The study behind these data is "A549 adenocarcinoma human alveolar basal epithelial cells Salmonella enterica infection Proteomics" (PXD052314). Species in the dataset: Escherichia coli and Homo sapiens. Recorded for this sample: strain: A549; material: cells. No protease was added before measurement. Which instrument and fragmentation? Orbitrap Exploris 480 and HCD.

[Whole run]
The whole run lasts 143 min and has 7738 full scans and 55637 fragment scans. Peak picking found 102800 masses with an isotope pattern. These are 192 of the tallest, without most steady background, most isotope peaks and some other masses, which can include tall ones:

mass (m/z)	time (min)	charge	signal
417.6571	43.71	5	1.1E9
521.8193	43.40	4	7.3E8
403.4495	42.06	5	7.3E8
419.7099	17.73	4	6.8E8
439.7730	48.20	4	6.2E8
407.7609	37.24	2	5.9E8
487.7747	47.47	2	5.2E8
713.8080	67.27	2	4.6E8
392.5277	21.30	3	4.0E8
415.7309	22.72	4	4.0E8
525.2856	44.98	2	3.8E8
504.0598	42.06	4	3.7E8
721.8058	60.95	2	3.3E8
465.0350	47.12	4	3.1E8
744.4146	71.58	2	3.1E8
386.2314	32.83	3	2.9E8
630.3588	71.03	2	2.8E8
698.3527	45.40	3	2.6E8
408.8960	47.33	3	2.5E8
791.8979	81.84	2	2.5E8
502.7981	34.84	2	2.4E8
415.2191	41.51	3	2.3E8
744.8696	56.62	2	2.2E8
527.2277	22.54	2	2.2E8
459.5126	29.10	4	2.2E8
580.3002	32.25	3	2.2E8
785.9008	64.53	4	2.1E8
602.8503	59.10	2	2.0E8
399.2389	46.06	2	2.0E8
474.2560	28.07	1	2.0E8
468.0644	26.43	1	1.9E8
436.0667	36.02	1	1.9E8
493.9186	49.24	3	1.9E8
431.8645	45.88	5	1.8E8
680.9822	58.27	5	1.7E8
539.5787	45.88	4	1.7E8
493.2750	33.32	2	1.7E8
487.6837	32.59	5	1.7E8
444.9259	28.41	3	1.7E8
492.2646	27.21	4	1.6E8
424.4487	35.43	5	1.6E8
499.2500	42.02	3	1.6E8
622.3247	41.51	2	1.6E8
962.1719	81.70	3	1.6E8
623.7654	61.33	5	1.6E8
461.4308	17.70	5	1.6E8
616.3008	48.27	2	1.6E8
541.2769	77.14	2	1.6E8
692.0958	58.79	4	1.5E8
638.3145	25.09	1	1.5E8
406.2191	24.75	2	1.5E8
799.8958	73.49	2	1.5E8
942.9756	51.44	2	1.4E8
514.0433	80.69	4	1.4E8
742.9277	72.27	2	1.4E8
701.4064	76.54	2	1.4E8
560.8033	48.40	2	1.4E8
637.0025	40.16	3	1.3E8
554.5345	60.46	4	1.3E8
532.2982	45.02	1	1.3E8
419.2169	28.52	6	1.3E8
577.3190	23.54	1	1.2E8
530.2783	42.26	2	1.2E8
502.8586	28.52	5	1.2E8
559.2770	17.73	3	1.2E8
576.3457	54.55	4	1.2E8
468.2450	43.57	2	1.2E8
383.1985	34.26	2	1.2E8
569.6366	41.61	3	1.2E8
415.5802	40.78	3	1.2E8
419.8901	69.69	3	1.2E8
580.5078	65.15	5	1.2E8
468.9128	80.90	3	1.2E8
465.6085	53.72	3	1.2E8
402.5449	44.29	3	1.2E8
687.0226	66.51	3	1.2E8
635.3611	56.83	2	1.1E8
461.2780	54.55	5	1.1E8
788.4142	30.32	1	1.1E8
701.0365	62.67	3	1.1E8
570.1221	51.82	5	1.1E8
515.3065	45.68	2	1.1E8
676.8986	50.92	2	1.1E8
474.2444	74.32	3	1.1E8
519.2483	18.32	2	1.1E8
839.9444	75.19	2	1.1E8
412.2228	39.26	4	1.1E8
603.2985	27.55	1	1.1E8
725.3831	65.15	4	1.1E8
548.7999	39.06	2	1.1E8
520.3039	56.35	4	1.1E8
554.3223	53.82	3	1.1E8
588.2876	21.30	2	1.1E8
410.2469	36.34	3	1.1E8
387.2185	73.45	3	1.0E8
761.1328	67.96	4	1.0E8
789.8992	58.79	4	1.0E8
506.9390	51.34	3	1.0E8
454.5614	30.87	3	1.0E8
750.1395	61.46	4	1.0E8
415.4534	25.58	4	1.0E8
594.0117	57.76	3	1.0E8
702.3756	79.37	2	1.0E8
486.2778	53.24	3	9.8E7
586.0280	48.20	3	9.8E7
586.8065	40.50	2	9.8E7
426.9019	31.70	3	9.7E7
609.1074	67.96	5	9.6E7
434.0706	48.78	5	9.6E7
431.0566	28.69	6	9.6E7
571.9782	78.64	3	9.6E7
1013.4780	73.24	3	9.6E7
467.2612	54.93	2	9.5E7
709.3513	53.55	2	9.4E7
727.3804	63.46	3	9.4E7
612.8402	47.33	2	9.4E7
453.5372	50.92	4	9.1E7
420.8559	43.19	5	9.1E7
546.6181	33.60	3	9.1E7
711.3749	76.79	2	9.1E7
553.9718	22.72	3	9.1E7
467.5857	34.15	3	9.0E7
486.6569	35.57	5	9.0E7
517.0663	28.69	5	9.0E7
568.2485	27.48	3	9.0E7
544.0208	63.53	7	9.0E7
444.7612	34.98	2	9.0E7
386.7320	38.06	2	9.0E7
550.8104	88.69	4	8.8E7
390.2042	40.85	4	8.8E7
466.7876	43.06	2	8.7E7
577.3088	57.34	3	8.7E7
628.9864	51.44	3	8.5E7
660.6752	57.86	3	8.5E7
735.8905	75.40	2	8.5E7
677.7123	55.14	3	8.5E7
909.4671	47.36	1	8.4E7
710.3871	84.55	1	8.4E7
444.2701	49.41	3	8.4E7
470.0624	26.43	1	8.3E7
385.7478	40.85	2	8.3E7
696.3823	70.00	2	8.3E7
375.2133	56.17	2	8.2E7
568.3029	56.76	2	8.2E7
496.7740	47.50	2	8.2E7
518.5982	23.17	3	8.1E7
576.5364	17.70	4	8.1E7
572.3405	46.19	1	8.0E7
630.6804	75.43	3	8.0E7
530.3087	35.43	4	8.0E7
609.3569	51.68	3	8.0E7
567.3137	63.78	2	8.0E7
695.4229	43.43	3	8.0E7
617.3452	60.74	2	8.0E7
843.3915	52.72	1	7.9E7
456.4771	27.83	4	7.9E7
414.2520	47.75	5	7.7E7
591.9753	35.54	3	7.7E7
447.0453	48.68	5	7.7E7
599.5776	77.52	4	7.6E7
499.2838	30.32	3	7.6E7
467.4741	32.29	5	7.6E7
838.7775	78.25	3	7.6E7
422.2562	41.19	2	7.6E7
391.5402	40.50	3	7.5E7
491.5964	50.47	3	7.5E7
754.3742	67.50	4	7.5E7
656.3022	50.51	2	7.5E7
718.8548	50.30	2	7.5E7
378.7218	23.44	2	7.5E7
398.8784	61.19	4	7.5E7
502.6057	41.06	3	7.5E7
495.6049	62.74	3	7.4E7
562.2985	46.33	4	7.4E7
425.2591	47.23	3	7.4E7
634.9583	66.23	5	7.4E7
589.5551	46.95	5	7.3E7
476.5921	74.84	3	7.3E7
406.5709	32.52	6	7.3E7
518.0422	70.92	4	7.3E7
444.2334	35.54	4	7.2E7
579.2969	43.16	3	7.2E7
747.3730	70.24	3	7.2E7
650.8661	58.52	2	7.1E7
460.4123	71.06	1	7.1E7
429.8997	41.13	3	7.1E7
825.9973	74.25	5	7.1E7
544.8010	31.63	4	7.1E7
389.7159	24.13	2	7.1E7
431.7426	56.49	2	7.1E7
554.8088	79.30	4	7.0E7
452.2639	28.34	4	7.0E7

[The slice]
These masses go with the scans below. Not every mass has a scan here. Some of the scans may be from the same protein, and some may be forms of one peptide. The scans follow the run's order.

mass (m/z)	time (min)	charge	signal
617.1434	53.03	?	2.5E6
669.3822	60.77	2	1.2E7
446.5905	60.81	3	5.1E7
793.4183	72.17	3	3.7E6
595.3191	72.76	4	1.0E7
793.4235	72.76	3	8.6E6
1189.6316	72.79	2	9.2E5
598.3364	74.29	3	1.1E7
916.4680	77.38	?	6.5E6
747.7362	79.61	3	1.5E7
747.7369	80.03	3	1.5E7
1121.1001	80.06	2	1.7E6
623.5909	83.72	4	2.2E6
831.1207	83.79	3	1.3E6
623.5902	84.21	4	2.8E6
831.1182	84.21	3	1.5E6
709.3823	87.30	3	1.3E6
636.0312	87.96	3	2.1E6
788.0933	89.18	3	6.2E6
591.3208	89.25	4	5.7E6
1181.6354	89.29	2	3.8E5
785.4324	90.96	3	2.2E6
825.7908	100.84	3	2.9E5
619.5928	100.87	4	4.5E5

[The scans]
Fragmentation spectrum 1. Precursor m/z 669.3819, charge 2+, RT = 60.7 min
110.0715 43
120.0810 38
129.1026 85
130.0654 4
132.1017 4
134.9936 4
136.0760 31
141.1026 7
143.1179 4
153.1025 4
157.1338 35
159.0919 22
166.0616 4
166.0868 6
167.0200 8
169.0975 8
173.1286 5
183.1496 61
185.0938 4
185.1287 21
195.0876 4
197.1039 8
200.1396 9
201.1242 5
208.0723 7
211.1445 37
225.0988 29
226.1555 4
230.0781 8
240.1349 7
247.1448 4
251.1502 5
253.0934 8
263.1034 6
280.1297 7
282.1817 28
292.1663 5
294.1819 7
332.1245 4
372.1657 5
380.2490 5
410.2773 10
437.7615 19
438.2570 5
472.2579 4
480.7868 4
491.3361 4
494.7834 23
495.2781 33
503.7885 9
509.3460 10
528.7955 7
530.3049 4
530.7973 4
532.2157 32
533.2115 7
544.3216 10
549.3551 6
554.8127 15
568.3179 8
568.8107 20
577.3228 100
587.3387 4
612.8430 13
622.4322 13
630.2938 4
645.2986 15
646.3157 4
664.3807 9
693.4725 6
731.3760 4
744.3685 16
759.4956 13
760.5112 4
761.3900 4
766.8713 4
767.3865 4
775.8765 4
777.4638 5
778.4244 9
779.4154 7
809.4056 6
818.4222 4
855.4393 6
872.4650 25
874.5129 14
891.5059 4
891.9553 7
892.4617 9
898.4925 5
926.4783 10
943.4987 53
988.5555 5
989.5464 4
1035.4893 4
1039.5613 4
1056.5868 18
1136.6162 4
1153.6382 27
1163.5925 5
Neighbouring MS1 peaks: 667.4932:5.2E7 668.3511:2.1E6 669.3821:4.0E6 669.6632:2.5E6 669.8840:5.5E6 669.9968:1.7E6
Candidate: LAPLAKVIHDNF (prob. 99%)
Source protein: Glyceraldehyde-3-phosphate dehydrogenase (GAPDH, P04406)
Annotation:
y1: 166.0868
y2: 280.1297
y4: 532.2157
y5: 645.2986
y6: 744.3685
y7: 872.4650
y8: 943.4987
y8++: 472.2579
y9: 1056.5868
y9++: 528.7955
y10: 1153.6382
y10++: 577.3228
y11++: 612.8430
b2: 185.1287
b3: 282.1817
b7: 693.4725
y2-NH3: 263.1034
y7-NH3: 855.4393
y8-NH3: 926.4783
y9-NH3: 1039.5613
y10-NH3: 1136.6162
y10-H2O++: 568.3179
y10-NH3++: 568.8107
a2: 157.1338
internal AP-CO: 141.1026
internal AP: 169.0975
internal PL-CO: 183.1496
internal AK: 200.1396
internal PL: 211.1445
internal HD-CO: 225.0988
internal DN: 230.0781
internal IH: 251.1502
internal HD: 253.0934
internal PLAK: 410.2773
internal PLAKV: 509.3460
internal PLAKVI: 622.4322
immonium H: 110.0715
immonium F: 120.0810

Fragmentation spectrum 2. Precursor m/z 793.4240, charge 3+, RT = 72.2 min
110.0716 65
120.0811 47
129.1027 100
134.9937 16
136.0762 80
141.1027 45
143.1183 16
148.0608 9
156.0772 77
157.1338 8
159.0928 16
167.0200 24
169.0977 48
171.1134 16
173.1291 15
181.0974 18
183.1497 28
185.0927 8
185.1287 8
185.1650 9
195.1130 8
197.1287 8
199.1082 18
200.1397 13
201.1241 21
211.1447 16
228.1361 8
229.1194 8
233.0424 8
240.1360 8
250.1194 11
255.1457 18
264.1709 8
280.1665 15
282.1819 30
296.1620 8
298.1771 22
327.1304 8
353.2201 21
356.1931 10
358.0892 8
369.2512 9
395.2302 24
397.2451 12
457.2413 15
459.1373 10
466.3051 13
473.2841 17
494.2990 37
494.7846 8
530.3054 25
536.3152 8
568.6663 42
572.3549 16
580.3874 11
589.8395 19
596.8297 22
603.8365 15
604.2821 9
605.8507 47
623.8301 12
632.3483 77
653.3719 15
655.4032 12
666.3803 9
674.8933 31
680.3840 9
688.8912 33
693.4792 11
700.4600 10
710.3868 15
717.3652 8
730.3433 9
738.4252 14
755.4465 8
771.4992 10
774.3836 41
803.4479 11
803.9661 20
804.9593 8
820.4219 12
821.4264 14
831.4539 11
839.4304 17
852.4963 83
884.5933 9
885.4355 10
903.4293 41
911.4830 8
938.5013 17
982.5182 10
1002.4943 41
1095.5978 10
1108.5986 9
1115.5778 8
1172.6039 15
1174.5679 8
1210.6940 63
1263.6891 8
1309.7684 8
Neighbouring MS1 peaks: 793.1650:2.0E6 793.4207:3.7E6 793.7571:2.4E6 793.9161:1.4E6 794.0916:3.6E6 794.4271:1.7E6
Candidate: APLAKVIHDNFGIVEGLM[Oxidation]TTVH (prob. 99%)
Source protein: Glyceraldehyde-3-phosphate dehydrogenase (GAPDH, P04406)
Annotation:
y1: 156.0772
y2: 255.1457
y3: 356.1931
y4: 457.2413
y5: 604.2821
y6: 717.3652
y7: 774.3836
y8: 903.4293
y9: 1002.4943
y10: 1115.5778
y11: 1172.6039
b2: 169.0977
b3: 282.1819
b4: 353.2201
b6: 580.3874
b9++: 473.2841
b10++: 530.3054
b11++: 603.8365
b12: 1263.6891
b12++: 632.3483
b13++: 688.8912
b14++: 738.4252
b16++: 831.4539
y7-CH4SO: 710.3868
y8-CH4SO: 839.4304
y9-CH4SO: 938.5013
y11-CH4SO: 1108.5986
b3-H2O: 264.1709
b12-NH3++: 623.8301
b13-NH3++: 680.3840
a2: 141.1027
immonium H: 110.0716
immonium F: 120.0811

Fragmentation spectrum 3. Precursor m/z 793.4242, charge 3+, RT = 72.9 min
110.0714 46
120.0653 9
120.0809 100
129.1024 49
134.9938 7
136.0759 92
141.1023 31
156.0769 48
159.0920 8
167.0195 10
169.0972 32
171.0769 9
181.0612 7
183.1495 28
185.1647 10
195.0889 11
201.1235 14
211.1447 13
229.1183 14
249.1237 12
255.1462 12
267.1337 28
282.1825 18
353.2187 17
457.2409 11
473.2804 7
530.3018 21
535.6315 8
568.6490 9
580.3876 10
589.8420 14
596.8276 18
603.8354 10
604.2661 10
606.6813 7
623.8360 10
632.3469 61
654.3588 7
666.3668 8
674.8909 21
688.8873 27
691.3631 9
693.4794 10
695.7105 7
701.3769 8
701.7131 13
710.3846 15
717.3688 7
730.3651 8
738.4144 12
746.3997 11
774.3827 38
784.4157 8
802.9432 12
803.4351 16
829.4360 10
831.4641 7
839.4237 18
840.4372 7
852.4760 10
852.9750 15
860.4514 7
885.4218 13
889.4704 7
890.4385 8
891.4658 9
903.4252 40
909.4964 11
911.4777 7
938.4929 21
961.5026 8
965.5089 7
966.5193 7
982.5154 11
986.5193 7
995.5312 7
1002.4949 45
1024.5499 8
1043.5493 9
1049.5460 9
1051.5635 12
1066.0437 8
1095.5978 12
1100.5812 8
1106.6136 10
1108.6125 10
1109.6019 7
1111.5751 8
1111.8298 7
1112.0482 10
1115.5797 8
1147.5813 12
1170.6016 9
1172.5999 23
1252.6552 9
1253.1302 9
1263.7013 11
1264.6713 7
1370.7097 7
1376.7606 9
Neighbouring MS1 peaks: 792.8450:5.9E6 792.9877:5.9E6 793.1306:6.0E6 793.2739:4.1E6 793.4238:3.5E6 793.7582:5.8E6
The same precursor as scan 2. Recurring here: that scan's y2, y4, y6, y7, y8, y9, y10 and y11.
Candidate: APLAKVIHDNFGIVEGLM[Oxidation]TTVH (prob. 99%)
Source protein: Glyceraldehyde-3-phosphate dehydrogenase (GAPDH, P04406)
Annotation:
y1: 156.0769
y2: 255.1462
y4: 457.2409
y6: 717.3688
y7: 774.3827
y8: 903.4252
y9: 1002.4949
y10: 1115.5797
y11: 1172.5999
b2: 169.0972
b3: 282.1825
b4: 353.2187
b6: 580.3876
b9++: 473.2804
b10++: 530.3018
b11++: 603.8354
b12++: 632.3469
b13: 1376.7606
b13++: 688.8873
b15++: 802.9432
b16++: 831.4641
y7-CH4SO: 710.3846
y8-CH4SO: 839.4237
y8-H2O: 885.4218
y9-CH4SO: 938.4929
b12-NH3++: 623.8360
a2: 141.1023
internal PL-CO: 183.1495
internal TV: 201.1235
internal PL: 211.1447
internal VE: 229.1183
immonium H: 110.0714
immonium F: 120.0809

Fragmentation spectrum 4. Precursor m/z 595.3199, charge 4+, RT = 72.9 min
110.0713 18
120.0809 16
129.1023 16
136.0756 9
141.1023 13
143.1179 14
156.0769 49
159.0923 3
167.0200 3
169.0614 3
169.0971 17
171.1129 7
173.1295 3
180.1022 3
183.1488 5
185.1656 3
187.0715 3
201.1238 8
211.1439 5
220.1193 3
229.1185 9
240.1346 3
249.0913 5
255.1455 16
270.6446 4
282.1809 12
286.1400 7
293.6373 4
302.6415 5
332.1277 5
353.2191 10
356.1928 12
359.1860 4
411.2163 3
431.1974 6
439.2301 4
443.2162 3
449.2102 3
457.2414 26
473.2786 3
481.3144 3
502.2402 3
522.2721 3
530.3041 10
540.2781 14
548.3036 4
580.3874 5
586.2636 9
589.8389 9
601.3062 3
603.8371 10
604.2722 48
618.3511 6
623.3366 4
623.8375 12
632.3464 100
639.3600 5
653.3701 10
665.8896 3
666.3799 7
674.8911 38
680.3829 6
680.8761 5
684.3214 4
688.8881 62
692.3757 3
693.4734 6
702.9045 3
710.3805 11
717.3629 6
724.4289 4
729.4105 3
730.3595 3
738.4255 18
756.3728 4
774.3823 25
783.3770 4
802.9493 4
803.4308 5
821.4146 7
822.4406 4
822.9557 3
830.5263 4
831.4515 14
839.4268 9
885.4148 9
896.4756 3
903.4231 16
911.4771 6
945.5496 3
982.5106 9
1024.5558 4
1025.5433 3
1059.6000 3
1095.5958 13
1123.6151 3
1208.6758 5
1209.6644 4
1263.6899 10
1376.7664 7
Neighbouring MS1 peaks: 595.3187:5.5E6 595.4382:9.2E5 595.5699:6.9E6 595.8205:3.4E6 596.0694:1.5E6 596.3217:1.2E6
The same neutral mass as scan 3, in a different charge state and at about the same time. Recurring here: scan 3's b15++, b16++, y1, y2, y4, y6, y7 and y8.
Candidate: APLAKVIHDNFGIVEGLM[Oxidation]TTVH (prob. 99%)
Source protein: Glyceraldehyde-3-phosphate dehydrogenase (GAPDH, P04406)
Annotation:
y1: 156.0769
y2: 255.1455
y3: 356.1928
y4: 457.2414
y5: 604.2722
y5++: 302.6415
y6: 717.3629
y6++: 359.1860
y7: 774.3823
y8: 903.4231
b2: 169.0971
b3: 282.1809
b4: 353.2191
b5: 481.3144
b6: 580.3874
b7: 693.4734
b8: 830.5263
b9: 945.5496
b9++: 473.2786
b10: 1059.6000
b10++: 530.3041
b11++: 603.8371
b12: 1263.6899
b12++: 632.3464
b13: 1376.7664
b13++: 688.8881
b14++: 738.4255
b15++: 802.9493
b16++: 831.4515
y4-H2O: 439.2301
y4-H2O++: 220.1193
y5-CH4SO: 540.2781
y5-H2O: 586.2636
y5-CH4SO++: 270.6446
y5-H2O++: 293.6373
y7-CH4SO: 710.3805
y7-H2O: 756.3728
y8-CH4SO: 839.4268
y8-H2O: 885.4148
y8-H2O++: 443.2162
b12-H2O++: 623.3366
b12-NH3++: 623.8375
b13-NH3++: 680.3829
b14-H2O++: 729.4105
b16-H2O++: 822.4406
a2: 141.1023
internal GI-CO: 143.1179
internal EG-H2O: 169.0614
internal GI: 171.1129
internal TV-CO: 173.1295
internal PL-CO: 183.1488
internal EG: 187.0715
internal TV: 201.1238
internal PL: 211.1439
internal VE: 229.1185
internal M[Oxidation]T: 249.0913
internal VEG: 286.1400
internal M[Oxidation]TTV: 449.2102
immonium H: 110.0713
immonium F: 120.0809

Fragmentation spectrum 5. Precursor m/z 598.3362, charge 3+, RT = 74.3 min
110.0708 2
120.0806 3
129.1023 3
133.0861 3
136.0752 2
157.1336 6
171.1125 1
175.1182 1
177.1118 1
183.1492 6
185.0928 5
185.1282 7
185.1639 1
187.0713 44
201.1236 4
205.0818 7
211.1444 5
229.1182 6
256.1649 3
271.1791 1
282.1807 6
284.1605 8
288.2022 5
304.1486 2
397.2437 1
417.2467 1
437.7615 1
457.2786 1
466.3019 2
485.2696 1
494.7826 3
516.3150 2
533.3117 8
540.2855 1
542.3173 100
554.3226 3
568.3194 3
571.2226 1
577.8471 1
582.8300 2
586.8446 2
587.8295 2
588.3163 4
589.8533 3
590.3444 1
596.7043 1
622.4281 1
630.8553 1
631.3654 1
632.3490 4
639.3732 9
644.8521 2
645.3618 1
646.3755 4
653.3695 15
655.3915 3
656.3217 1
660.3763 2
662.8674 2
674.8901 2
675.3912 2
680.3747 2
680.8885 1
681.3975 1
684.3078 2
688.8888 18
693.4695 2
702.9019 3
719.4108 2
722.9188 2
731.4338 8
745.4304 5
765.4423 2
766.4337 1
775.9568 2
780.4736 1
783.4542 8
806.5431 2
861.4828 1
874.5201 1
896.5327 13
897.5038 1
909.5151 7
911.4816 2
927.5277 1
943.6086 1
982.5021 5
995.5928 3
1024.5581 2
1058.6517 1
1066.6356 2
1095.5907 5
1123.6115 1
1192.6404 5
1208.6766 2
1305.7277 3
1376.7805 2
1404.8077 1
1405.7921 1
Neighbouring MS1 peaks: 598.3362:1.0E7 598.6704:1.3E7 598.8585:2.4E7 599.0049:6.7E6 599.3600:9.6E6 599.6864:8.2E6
Compared with scan 1, this peptide measures about 455.24 Da heavier. Shared peaks include that scan's b2, b3 and b7.
Candidate: LAPLAKVIHDNFGIVEG (prob. 99%)
Source protein: Glyceraldehyde-3-phosphate dehydrogenase (GAPDH, P04406)
Annotation:
y2: 205.0818
y3: 304.1486
b2: 185.1282
b3: 282.1807
b5: 466.3019
b7: 693.4695
b8: 806.5431
b9: 943.6086
b11++: 586.8446
b12++: 660.3763
b13: 1376.7805
b13++: 688.8888
b14++: 745.4304
y2-H2O: 187.0713
b13-NH3++: 680.3747
a2: 157.1336
internal FGIV: 417.2467
internal PLAKVI: 622.4281
immonium H: 110.0708
immonium F: 120.0806

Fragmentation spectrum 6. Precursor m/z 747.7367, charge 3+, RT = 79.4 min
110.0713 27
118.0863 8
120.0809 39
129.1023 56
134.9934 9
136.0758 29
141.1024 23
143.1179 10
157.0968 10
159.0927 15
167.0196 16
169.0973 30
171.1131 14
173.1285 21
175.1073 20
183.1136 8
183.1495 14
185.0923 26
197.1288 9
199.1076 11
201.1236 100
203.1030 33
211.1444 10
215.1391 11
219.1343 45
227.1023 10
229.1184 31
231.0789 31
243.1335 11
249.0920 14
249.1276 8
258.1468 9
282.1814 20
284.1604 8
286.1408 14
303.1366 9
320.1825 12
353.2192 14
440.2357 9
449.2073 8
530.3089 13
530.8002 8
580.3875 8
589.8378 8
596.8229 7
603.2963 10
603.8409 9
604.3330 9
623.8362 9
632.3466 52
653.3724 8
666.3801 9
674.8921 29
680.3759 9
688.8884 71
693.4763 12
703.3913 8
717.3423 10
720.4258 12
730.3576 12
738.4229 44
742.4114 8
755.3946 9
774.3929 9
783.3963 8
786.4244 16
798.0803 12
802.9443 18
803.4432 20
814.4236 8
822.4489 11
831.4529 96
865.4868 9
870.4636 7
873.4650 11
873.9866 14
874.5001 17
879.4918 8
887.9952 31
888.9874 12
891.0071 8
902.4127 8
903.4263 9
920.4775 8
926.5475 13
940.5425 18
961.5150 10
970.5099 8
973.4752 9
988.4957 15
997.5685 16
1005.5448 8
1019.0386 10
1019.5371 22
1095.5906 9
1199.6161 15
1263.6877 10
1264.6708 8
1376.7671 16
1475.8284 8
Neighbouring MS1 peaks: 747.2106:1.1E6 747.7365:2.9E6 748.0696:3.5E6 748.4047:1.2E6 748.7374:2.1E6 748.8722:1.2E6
Against scan 2, this peptide measures about 137.06 Da lighter. Recurring here: scan 2's b4, b6, b11++, b12, b12++, b13++, b14++ and b16++. Shifted by that mass: that scan's y2 to 118.0863 (y1 here), y3 to 219.1343 (y2 here), y4 to 320.1825 (y3 here).
Candidate: APLAKVIHDNFGIVEGLM[Oxidation]TTV (prob. 99%)
Source protein: Glyceraldehyde-3-phosphate dehydrogenase (GAPDH, P04406)
Annotation:
y1: 118.0863
y2: 219.1343
y3: 320.1825
b2: 169.0973
b3: 282.1814
b4: 353.2192
b6: 580.3875
b11++: 603.8409
b12: 1263.6877
b12++: 632.3466
b13: 1376.7671
b13++: 688.8884
b14: 1475.8284
b14++: 738.4229
b15++: 802.9443
b16++: 831.4529
b17++: 887.9952
b18++: 961.5150
y2-H2O: 201.1236
y4-H2O: 449.2073
b12-NH3++: 623.8362
b13-NH3++: 680.3759
b16-H2O++: 822.4489
b17-NH3++: 879.4918
a2: 141.1024
internal GI-CO: 143.1179
internal GI: 171.1131
internal TT-CO: 175.1073
internal PL-CO: 183.1495
internal TT-H2O: 185.0923
internal TT: 203.1030
internal PL: 211.1444
internal VE: 229.1184
internal M[Oxidation]T-H2O: 231.0789
internal M[Oxidation]T: 249.0920
internal VEG: 286.1408
immonium H: 110.0713
immonium F: 120.0809
b15++ 13C: 803.4432

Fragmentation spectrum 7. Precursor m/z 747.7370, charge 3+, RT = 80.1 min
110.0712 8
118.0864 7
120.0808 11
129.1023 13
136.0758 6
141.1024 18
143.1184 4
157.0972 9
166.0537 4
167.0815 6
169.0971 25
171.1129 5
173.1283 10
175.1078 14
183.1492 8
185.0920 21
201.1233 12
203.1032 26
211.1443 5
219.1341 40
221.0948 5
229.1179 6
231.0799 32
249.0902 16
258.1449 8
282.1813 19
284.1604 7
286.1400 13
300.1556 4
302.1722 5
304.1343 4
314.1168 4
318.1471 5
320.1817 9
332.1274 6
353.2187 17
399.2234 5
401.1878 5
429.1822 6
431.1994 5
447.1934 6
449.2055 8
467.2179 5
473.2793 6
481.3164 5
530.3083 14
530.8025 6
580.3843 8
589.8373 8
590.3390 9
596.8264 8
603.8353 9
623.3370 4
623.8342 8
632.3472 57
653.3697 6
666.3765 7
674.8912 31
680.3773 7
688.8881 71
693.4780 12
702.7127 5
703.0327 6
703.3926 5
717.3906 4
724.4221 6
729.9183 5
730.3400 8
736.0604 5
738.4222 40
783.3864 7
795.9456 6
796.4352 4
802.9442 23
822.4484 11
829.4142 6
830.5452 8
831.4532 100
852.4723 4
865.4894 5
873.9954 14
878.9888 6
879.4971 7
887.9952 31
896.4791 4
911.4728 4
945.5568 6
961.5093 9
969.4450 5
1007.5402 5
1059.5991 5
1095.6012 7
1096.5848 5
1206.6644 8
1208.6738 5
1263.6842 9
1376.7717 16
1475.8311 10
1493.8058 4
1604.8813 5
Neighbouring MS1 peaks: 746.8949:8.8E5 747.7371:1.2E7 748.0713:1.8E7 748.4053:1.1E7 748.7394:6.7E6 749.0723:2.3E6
The same precursor as scan 6. Shared peaks include scan 6's b14++, b15++, b16++, b17++, b18++, y1, y2 and y3.
Candidate: APLAKVIHDNFGIVEGLM[Oxidation]TTV (prob. 99%)
Source protein: Glyceraldehyde-3-phosphate dehydrogenase (GAPDH, P04406)
Annotation:
y1: 118.0864
y2: 219.1341
y3: 320.1817
y4: 467.2179
b2: 169.0971
b3: 282.1813
b4: 353.2187
b5: 481.3164
b6: 580.3843
b9: 945.5568
b9++: 473.2793
b10: 1059.5991
b11: 1206.6644
b11++: 603.8353
b12: 1263.6842
b12++: 632.3472
b13: 1376.7717
b13++: 688.8881
b14: 1475.8311
b14++: 738.4222
b15: 1604.8813
b15++: 802.9442
b16++: 831.4532
b17++: 887.9952
b18++: 961.5093
y2-H2O: 201.1233
y3-H2O: 302.1722
y4-H2O: 449.2055
b12-H2O++: 623.3370
b12-NH3++: 623.8342
b13-NH3++: 680.3773
b16-H2O++: 822.4484
b17-H2O++: 878.9888
a2: 141.1024
internal GI-CO: 143.1184
internal GI: 171.1129
internal TT-CO: 175.1078
internal PL-CO: 183.1492
internal TT-H2O: 185.0920
internal TT: 203.1032
internal PL: 211.1443
internal M[Oxidation]T-CO: 221.0948
internal VE: 229.1179
internal M[Oxidation]T-H2O: 231.0799
internal M[Oxidation]T: 249.0902
internal VEG: 286.1400
internal EGL: 300.1556
internal GLM[Oxidation]: 318.1471
internal GIVE: 399.2234
internal EGLM[Oxidation]: 447.1934
immonium H: 110.0712
immonium F: 120.0808
b17-H2O++ 13C: 879.4971

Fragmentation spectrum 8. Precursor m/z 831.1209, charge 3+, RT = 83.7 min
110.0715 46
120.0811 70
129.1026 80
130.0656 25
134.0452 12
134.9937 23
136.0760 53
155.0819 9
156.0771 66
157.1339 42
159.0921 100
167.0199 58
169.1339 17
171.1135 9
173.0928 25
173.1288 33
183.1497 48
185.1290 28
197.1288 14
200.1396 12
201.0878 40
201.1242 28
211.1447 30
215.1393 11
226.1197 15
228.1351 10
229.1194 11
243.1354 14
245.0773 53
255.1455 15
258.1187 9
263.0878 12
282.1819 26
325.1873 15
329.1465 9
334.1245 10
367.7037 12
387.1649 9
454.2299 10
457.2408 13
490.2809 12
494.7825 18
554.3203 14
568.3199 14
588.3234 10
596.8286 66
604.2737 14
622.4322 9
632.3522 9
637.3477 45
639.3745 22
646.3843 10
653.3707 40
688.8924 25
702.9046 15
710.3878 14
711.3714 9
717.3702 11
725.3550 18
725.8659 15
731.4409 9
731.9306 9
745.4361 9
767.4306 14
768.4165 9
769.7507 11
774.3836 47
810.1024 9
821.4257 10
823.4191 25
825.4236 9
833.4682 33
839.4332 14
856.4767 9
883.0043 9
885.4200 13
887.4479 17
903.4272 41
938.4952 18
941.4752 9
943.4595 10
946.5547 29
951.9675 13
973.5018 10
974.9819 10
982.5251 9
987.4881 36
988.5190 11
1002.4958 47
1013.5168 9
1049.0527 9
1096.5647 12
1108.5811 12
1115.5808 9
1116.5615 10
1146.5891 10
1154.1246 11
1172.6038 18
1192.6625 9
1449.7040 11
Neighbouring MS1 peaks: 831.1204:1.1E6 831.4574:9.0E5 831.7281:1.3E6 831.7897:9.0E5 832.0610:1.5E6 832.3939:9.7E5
Compared with scan 3, this peptide measures about 113.09 Da heavier. The peaks in common include scan 3's y2, y4, y6, y7, y8, y9, y10 and y11. Moved by the same mass, divided by the ion's charge: scan 3's b2 to 282.1819 (b3 here), b12++ to 688.8924 (b13++ here), b13++ to 745.4361 (b14++ here).
Candidate: LAPLAKVIHDNFGIVEGLM[Oxidation]TTVH (prob. 99%)
Source protein: Glyceraldehyde-3-phosphate dehydrogenase (GAPDH, P04406)
Annotation:
y1: 156.0771
y2: 255.1455
y4: 457.2408
y5: 604.2737
y6: 717.3702
y7: 774.3836
y8: 903.4272
y9: 1002.4958
y10: 1115.5808
y11: 1172.6038
y18++: 1013.5168
y19++: 1049.0527
y21++: 1154.1246
y21+++: 769.7507
b2: 185.1290
b3: 282.1819
b13++: 688.8924
b14++: 745.4361
y7-CH4SO: 710.3878
y8-CH4SO: 839.4332
y8-H2O: 885.4200
y9-CH4SO: 938.4952
a2: 157.1339
internal PLAKVI: 622.4322
immonium H: 110.0715
immonium F: 120.0811

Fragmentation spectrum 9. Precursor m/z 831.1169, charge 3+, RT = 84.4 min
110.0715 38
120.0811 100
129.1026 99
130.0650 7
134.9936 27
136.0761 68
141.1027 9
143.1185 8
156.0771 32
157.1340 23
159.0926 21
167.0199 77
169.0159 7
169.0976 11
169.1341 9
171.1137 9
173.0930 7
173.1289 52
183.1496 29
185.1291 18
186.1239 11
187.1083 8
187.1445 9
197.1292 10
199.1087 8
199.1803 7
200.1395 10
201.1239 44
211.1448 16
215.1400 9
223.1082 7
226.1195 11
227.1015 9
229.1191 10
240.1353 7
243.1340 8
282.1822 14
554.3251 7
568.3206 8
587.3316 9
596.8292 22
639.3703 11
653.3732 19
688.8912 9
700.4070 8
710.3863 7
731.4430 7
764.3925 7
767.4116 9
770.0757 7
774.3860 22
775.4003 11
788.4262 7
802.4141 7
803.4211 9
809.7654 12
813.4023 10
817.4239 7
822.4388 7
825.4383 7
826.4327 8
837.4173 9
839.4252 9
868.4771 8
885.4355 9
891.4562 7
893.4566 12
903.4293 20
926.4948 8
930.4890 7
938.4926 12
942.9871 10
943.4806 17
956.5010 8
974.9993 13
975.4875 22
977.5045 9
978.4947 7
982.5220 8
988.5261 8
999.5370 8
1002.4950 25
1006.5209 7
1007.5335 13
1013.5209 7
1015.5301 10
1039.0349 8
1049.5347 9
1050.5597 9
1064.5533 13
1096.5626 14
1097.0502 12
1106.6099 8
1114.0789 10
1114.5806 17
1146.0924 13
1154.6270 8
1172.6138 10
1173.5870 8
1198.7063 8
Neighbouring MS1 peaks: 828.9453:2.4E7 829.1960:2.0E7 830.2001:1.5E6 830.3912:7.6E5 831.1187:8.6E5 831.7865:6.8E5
Same precursor as scan 8. The peaks in common include that scan's b2, b3, b13++, y1, y7, y8, y9 and y18++.
Candidate: LAPLAKVIHDNFGIVEGLM[Oxidation]TTVH (prob. 90%)
Source protein: Glyceraldehyde-3-phosphate dehydrogenase (GAPDH, P04406)
Annotation:
y1: 156.0771
y7: 774.3860
y8: 903.4293
y9: 1002.4950
y18++: 1013.5209
b2: 185.1291
b3: 282.1822
b13++: 688.8912
y7-CH4SO: 710.3863
y8-CH4SO: 839.4252
y9-CH4SO: 938.4926
a2: 157.1340
p-NH3+++: 825.4383
immonium H: 110.0715
immonium F: 120.0811

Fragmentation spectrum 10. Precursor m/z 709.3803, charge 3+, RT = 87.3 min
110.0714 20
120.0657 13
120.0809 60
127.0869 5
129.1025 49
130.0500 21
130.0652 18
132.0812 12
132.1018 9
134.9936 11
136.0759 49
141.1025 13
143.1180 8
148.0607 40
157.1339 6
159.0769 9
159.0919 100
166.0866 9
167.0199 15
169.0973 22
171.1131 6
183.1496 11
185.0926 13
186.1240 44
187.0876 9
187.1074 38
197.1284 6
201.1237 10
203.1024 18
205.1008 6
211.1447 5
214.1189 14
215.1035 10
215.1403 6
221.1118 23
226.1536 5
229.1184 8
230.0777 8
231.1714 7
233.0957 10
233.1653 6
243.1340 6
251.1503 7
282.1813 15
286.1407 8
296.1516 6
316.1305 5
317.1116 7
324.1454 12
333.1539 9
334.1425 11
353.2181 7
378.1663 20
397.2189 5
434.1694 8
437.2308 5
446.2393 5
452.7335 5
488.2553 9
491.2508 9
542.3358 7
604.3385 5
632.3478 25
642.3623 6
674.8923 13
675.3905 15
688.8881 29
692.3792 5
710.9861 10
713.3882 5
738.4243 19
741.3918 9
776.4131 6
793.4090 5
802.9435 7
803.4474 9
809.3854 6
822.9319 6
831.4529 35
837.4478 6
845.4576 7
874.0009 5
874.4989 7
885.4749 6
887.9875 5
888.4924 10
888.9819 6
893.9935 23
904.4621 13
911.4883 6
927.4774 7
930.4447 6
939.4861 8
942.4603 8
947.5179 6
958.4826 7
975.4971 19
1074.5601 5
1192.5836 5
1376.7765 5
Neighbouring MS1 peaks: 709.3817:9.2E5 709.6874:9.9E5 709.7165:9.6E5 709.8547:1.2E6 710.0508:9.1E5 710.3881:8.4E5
Relative to scan 6, the neutral mass is about 115.07 Da lighter. The peaks in common include that scan's b3, b4, b12++, b13, b13++, b14++, b15++ and b16++.
Candidate: APLAKVIHDNFGIVEGLMTT (prob. 99%)
Source protein: Glyceraldehyde-3-phosphate dehydrogenase (GAPDH, P04406)
Annotation:
y1: 120.0657
y2: 221.1118
b2: 169.0973
b3: 282.1813
b4: 353.2181
b12++: 632.3478
b13: 1376.7765
b13++: 688.8881
b14++: 738.4243
b15++: 802.9435
b16++: 831.4529
y2-H2O: 203.1024
y3-H2O: 334.1425
a2: 141.1025
internal VEG: 286.1407
internal DNFG: 434.1694
immonium H: 110.0714
immonium F: 120.0809
b15++ 13C: 803.4474

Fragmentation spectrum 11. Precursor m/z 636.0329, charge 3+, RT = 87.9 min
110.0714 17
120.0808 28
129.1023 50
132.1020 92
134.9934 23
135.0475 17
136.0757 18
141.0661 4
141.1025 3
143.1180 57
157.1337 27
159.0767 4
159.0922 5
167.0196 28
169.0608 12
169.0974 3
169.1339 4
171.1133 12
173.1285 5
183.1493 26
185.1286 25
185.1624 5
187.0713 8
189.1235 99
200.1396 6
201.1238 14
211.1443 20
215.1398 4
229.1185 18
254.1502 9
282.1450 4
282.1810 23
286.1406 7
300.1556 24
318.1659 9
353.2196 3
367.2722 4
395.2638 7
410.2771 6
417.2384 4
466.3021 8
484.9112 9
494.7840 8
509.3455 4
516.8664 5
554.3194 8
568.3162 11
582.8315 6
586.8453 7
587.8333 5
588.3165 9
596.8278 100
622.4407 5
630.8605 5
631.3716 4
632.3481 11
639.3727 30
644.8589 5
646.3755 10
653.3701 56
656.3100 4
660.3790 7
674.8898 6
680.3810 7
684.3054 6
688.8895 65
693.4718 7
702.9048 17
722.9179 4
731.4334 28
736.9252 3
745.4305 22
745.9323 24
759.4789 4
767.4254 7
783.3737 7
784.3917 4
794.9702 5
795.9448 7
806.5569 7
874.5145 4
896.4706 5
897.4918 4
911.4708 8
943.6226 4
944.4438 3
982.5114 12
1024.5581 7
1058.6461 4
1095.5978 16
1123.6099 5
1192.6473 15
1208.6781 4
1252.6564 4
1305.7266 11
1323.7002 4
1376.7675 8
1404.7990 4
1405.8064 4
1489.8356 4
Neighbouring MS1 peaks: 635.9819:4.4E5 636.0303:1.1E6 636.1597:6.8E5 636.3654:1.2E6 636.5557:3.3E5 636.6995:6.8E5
Against scan 5, this peptide measures about 113.09 Da heavier. Shared peaks include scan 5's b5, b7, b8, b11++, b12++, b13, b13++ and b14++. Moved by the same mass: scan 5's y2 to 318.1659 (y3 here), y3 to 417.2384 (y4 here).
Candidate: LAPLAKVIHDNFGIVEGL (prob. 99%)
Source protein: Glyceraldehyde-3-phosphate dehydrogenase (GAPDH, P04406)
Annotation:
y1: 132.1020
y2: 189.1235
y3: 318.1659
y4: 417.2384
b2: 185.1286
b3: 282.1810
b4: 395.2638
b5: 466.3021
b7: 693.4718
b8: 806.5569
b10: 1058.6461
b11++: 586.8453
b12++: 660.3790
b13: 1376.7675
b13++: 688.8895
b14++: 745.4305
b15++: 794.9702
y2-H2O: 171.1133
y3-H2O: 300.1556
b13-NH3++: 680.3810
b14-NH3++: 736.9252
a2: 157.1337
a4: 367.2722
internal VEG: 286.1406
internal APLA: 353.2196
internal PLAK: 410.2771
internal PLAKV: 509.3455
immonium H: 110.0714
immonium F: 120.0808
b14++ 13C: 745.9323

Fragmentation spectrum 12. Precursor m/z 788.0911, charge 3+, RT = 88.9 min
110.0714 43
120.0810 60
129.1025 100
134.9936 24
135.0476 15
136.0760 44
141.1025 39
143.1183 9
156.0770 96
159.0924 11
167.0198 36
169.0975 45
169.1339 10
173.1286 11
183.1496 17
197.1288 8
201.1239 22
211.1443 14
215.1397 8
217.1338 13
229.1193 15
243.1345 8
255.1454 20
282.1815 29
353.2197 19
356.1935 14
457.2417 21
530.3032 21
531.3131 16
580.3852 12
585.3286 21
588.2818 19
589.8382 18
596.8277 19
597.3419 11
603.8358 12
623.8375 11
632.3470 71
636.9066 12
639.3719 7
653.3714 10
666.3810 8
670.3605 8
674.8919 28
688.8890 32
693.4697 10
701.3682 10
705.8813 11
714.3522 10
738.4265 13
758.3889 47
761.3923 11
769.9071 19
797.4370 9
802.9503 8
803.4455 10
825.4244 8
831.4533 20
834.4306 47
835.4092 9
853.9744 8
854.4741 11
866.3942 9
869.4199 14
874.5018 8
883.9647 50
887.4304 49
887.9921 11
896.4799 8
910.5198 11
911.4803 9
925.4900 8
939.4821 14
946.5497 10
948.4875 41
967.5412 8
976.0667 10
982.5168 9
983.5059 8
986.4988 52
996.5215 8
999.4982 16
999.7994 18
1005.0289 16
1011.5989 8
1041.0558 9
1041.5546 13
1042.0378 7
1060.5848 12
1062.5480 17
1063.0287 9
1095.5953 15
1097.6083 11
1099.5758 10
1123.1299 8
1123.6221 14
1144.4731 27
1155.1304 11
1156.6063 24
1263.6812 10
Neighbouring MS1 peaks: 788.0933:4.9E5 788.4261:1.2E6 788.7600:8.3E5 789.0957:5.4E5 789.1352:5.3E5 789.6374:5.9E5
Against scan 2, the neutral mass is about 16.00 Da lighter. Shared peaks include that scan's b12++, b13++, b14++, b16++, y1, y2, y3 and y4. Shifted by that mass: that scan's y5 to 588.2818, y6 to 701.3682, y7 to 758.3889, y8 to 887.4304, y9 to 986.4988.
Candidate: APLAKVIHDNFGIVEGLMTTVH (prob. 99%)
Source protein: Glyceraldehyde-3-phosphate dehydrogenase (GAPDH, P04406)
Annotation:
y1: 156.0770
y2: 255.1454
y3: 356.1935
y4: 457.2417
y5: 588.2818
y6: 701.3682
y7: 758.3889
y8: 887.4304
y9: 986.4988
y10: 1099.5758
y11: 1156.6063
y15++: 835.4092
y19++: 1041.0558
b2: 169.0975
b3: 282.1815
b4: 353.2197
b6: 580.3852
b7: 693.4697
b10++: 530.3032
b11++: 603.8358
b12: 1263.6812
b12++: 632.3470
b13++: 688.8890
b14++: 738.4265
b15++: 802.9503
b16++: 831.4533
b17++: 887.9921
y8-H2O: 869.4199
y18-H2O++: 996.5215
b12-NH3++: 623.8375
b21-NH3++: 1095.5953
a2: 141.1025
internal TV-CO: 173.1286
internal PL-CO: 183.1496
internal TV: 201.1239
internal PL: 211.1443
internal VE: 229.1193
immonium H: 110.0714
immonium F: 120.0810
b15++ 13C: 803.4455
y19++ 13C: 1041.5546

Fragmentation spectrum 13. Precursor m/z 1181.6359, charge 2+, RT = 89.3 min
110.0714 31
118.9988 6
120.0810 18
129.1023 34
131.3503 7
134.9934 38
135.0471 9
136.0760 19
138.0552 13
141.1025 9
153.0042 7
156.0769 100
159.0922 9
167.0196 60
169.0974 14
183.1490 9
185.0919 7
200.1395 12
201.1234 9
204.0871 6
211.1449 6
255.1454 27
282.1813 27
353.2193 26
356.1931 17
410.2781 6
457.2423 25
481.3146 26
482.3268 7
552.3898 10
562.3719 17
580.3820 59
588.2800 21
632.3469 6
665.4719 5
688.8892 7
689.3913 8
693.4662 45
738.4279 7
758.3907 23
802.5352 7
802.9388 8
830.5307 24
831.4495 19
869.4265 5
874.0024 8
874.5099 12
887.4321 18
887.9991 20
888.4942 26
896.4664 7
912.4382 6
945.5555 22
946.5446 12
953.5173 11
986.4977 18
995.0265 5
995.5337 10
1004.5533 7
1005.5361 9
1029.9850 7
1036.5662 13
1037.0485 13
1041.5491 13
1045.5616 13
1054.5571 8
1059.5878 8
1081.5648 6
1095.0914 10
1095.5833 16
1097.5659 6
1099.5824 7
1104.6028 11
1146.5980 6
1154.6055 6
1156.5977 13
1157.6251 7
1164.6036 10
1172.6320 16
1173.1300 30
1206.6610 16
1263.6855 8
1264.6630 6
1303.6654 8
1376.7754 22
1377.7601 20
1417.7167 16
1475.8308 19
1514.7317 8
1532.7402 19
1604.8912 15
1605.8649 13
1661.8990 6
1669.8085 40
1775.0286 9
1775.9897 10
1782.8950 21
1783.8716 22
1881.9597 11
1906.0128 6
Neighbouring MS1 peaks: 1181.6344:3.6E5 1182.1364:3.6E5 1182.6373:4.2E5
Same neutral mass as scan 12, in a different charge state and at about the same time. Shared peaks include scan 12's y3, y4, y5, y7, y8, y9, y10 and y11.
Candidate: APLAKVIHDNFGIVEGLMTTVH (prob. 99%)
Source protein: Glyceraldehyde-3-phosphate dehydrogenase (GAPDH, P04406)
Annotation:
y1: 156.0769
y2: 255.1454
y3: 356.1931
y4: 457.2423
y5: 588.2800
y7: 758.3907
y8: 887.4321
y9: 986.4977
y10: 1099.5824
y11: 1156.5977
y12: 1303.6654
y13: 1417.7167
y14: 1532.7402
y15: 1669.8085
y16: 1782.8950
y17: 1881.9597
y18++: 1005.5361
b2: 169.0974
b3: 282.1813
b4: 353.2193
b5: 481.3146
b6: 580.3820
b7: 693.4662
b8: 830.5307
b9: 945.5555
b10: 1059.5878
b11: 1206.6610
b12: 1263.6855
b12++: 632.3469
b13: 1376.7754
b13++: 688.8892
b14: 1475.8308
b14++: 738.4279
b15: 1604.8912
b15++: 802.9388
b16: 1661.8990
b16++: 831.4495
b17++: 887.9991
b18: 1906.0128
b18++: 953.5173
b20++: 1054.5571
y8-H2O: 869.4265
y10-H2O: 1081.5648
y14-H2O: 1514.7317
b6-H2O: 562.3719
b19-H2O++: 995.0265
b19-NH3++: 995.5337
b20-H2O++: 1045.5616
b21-H2O++: 1095.0914
b21-NH3++: 1095.5833
a2: 141.1025
a6: 552.3898
a7: 665.4719
a8: 802.5352
p-H2O++: 1172.6320
p-NH3++: 1173.1300
internal PL-CO: 183.1490
internal AK: 200.1395
internal TV: 201.1234
internal PL: 211.1449
internal PLAK: 410.2781
immonium H: 110.0714
immonium F: 120.0810
b13++ 13C: 689.3913
b17++ 13C: 888.4942

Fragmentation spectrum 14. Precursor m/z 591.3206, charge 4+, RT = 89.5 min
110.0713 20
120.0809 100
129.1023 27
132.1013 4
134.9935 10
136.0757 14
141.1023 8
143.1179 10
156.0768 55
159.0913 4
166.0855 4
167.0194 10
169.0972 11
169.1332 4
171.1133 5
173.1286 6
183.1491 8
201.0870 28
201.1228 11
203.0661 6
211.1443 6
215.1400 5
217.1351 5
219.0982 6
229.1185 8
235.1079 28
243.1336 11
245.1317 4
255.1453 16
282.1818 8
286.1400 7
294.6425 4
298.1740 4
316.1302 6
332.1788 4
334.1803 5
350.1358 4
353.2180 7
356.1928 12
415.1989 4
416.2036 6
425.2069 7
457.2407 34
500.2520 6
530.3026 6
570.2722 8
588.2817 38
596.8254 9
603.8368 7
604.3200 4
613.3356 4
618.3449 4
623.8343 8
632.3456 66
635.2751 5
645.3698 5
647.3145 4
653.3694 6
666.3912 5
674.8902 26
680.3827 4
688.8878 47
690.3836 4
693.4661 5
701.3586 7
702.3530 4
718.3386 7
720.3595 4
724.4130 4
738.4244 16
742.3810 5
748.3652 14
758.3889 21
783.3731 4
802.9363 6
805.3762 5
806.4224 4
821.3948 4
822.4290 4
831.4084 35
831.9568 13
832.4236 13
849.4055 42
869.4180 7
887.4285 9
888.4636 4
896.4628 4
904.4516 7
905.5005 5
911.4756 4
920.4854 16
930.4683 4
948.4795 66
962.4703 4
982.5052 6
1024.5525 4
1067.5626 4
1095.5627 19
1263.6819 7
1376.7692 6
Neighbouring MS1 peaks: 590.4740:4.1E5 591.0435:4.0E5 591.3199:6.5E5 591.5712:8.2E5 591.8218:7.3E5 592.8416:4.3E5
Same neutral mass as scan 12, at another charge. Shared peaks include that scan's y1, y2, y3, y4, y5, y6, y7 and y8.
Candidate: APLAKVIHDNFGIVEGLMTTVH (prob. 99%)
Source protein: Glyceraldehyde-3-phosphate dehydrogenase (GAPDH, P04406)
Annotation:
y1: 156.0768
y2: 255.1453
y3: 356.1928
y4: 457.2407
y5: 588.2817
y5++: 294.6425
y6: 701.3586
y7: 758.3889
y8: 887.4285
b2: 169.0972
b3: 282.1818
b4: 353.2180
b7: 693.4661
b10++: 530.3026
b11++: 603.8368
b12: 1263.6819
b12++: 632.3456
b13: 1376.7692
b13++: 688.8878
b14++: 738.4244
b15++: 802.9363
y5-H2O: 570.2722
y8-H2O: 869.4180
b12-NH3++: 623.8343
a2: 141.1023
internal GI-CO: 143.1179
internal GI: 171.1133
internal TV-CO: 173.1286
internal PL-CO: 183.1491
internal TV: 201.1228
internal PL: 211.1443
internal LM-CO: 217.1351
internal VE: 229.1185
internal LM: 245.1317
internal VEG: 286.1400
immonium H: 110.0713
immonium F: 120.0809

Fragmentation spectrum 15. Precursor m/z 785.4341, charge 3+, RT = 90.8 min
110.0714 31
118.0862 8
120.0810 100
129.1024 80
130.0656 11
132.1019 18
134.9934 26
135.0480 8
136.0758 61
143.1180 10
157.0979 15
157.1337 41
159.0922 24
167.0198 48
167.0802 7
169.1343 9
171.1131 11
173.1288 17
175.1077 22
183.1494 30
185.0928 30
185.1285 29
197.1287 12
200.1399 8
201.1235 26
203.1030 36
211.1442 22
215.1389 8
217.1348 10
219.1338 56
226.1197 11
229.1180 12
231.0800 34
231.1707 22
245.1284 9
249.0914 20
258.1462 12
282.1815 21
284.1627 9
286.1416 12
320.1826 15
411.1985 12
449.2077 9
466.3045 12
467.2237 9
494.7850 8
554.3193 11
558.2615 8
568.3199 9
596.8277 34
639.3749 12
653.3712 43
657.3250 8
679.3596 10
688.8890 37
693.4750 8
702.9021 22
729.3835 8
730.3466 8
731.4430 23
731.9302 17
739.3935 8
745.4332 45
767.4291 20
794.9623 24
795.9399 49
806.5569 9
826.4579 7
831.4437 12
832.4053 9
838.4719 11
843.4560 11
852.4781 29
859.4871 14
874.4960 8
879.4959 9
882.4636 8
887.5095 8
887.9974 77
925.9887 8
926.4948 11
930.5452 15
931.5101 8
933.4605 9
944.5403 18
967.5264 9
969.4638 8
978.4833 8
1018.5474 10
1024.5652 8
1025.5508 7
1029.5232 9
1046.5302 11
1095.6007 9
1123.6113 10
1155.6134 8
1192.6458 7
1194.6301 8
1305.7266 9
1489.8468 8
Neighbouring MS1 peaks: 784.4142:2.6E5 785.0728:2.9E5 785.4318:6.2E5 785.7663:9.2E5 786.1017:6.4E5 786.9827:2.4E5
Relative to scan 7, this peptide measures about 113.09 Da heavier. The peaks in common include that scan's y1, y2, y3 and y4. Moved by the same mass, divided by the ion's charge: that scan's b2 to 282.1815 (b3 here), b4 to 466.3045 (b5 here), b6 to 693.4750 (b7 here), b12++ to 688.8890 (b13++ here), b13 to 1489.8468 (b14 here).
Candidate: LAPLAKVIHDNFGIVEGLM[Oxidation]TTV (prob. 99%)
Source protein: Glyceraldehyde-3-phosphate dehydrogenase (GAPDH, P04406)
Annotation:
y1: 118.0862
y2: 219.1338
y3: 320.1826
y4: 467.2237
b2: 185.1285
b3: 282.1815
b5: 466.3045
b7: 693.4750
b8: 806.5569
b13++: 688.8890
b14: 1489.8468
b14++: 745.4332
b15++: 794.9623
b16++: 859.4871
b17++: 887.9974
b18++: 944.5403
y2-H2O: 201.1235
y4-H2O: 449.2077
b17-NH3++: 879.4959
a2: 157.1337
internal VEG: 286.1416
immonium H: 110.0714
immonium F: 120.0810

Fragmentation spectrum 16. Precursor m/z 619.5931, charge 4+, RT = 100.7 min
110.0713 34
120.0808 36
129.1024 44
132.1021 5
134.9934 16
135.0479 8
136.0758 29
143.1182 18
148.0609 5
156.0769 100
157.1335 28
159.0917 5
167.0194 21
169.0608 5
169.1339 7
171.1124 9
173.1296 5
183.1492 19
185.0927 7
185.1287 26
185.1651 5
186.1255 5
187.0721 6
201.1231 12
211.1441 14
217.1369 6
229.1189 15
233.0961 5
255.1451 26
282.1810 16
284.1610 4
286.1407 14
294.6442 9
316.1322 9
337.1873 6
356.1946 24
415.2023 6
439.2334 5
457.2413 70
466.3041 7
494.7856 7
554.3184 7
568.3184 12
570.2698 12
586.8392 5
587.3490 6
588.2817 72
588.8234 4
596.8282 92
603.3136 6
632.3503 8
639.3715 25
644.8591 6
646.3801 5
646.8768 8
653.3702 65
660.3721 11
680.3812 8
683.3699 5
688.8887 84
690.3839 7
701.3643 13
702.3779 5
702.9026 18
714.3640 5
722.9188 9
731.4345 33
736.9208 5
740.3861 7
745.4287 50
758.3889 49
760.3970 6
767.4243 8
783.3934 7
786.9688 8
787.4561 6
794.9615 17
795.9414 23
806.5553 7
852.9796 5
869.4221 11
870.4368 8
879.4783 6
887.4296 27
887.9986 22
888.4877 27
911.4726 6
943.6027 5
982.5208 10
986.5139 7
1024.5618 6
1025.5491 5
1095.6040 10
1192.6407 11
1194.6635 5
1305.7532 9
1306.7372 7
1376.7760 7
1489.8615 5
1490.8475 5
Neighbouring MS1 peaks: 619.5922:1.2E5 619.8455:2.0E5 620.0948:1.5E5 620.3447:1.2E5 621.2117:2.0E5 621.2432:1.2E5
Compared with scan 9, the neutral mass is about 15.99 Da lighter. Shared peaks include that scan's b2, b3, b13++ and y1. Shifted by that mass: scan 9's y7 to 758.3889, y8 to 887.4296.
Candidate: LAPLAKVIHDNFGIVEGLMTTVH (prob. 99%)
Source protein: Glyceraldehyde-3-phosphate dehydrogenase (GAPDH, P04406)
Annotation:
y1: 156.0769
y2: 255.1451
y3: 356.1946
y4: 457.2413
y5: 588.2817
y5++: 294.6442
y6: 701.3643
y7: 758.3889
y8: 887.4296
b2: 185.1287
b3: 282.1810
b5: 466.3041
b8: 806.5553
b9: 943.6027
b11++: 586.8392
b12++: 660.3721
b13: 1376.7760
b13++: 688.8887
b14: 1489.8615
b14++: 745.4287
b15++: 794.9615
b17++: 887.9986
y4-H2O: 439.2334
y5-H2O: 570.2698
y7-H2O: 740.3861
y8-H2O: 869.4221
b13-NH3++: 680.3812
b14-NH3++: 736.9208
b17-NH3++: 879.4783
a2: 157.1335
internal GI-CO: 143.1182
internal EG-H2O: 169.0608
internal GI: 171.1124
internal TV-CO: 173.1296
internal PL-CO: 183.1492
internal EG: 187.0721
internal TV: 201.1231
internal PL: 211.1441
internal VE: 229.1189
internal MT: 233.0961
internal VEG: 286.1407
immonium H: 110.0713
immonium F: 120.0808

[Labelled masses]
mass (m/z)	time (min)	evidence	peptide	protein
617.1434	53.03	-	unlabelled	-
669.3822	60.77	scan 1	LAPLAKVIHDNF	GAPDH
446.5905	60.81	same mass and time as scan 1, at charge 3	LAPLAKVIHDNF	GAPDH
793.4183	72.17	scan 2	APLAKVIHDNFGIVEGLM[Oxidation]TTVH	GAPDH
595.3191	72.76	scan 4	APLAKVIHDNFGIVEGLM[Oxidation]TTVH	GAPDH
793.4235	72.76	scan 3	APLAKVIHDNFGIVEGLM[Oxidation]TTVH	GAPDH
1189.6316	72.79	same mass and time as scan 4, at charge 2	APLAKVIHDNFGIVEGLM[Oxidation]TTVH	GAPDH
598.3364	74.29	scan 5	LAPLAKVIHDNFGIVEG	GAPDH
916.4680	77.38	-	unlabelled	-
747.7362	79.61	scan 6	APLAKVIHDNFGIVEGLM[Oxidation]TTV	GAPDH
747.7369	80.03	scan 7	APLAKVIHDNFGIVEGLM[Oxidation]TTV	GAPDH
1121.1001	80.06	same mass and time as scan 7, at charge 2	APLAKVIHDNFGIVEGLM[Oxidation]TTV	GAPDH
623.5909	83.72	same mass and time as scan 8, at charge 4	LAPLAKVIHDNFGIVEGLM[Oxidation]TTVH	GAPDH
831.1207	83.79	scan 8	LAPLAKVIHDNFGIVEGLM[Oxidation]TTVH	GAPDH
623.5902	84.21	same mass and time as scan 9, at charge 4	LAPLAKVIHDNFGIVEGLM[Oxidation]TTVH	GAPDH
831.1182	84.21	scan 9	LAPLAKVIHDNFGIVEGLM[Oxidation]TTVH	GAPDH
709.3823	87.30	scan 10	APLAKVIHDNFGIVEGLMTT	GAPDH
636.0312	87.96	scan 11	LAPLAKVIHDNFGIVEGL	GAPDH
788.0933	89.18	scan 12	APLAKVIHDNFGIVEGLMTTVH	GAPDH
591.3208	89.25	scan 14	APLAKVIHDNFGIVEGLMTTVH	GAPDH
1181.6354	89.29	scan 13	APLAKVIHDNFGIVEGLMTTVH	GAPDH
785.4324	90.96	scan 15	LAPLAKVIHDNFGIVEGLM[Oxidation]TTV	GAPDH
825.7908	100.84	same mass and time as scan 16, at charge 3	LAPLAKVIHDNFGIVEGLMTTVH	GAPDH
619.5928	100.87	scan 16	LAPLAKVIHDNFGIVEGLMTTVH	GAPDH

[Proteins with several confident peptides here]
- Scans 1, 2, 3, 4, 5, 6, 7, 8, 9, 10, 11, 12, 13, 14, 15 and 16: 8 peptides of Glyceraldehyde-3-phosphate dehydrogenase (GAPDH, P04406). These scans cover residues 157-179 of its 335 residues.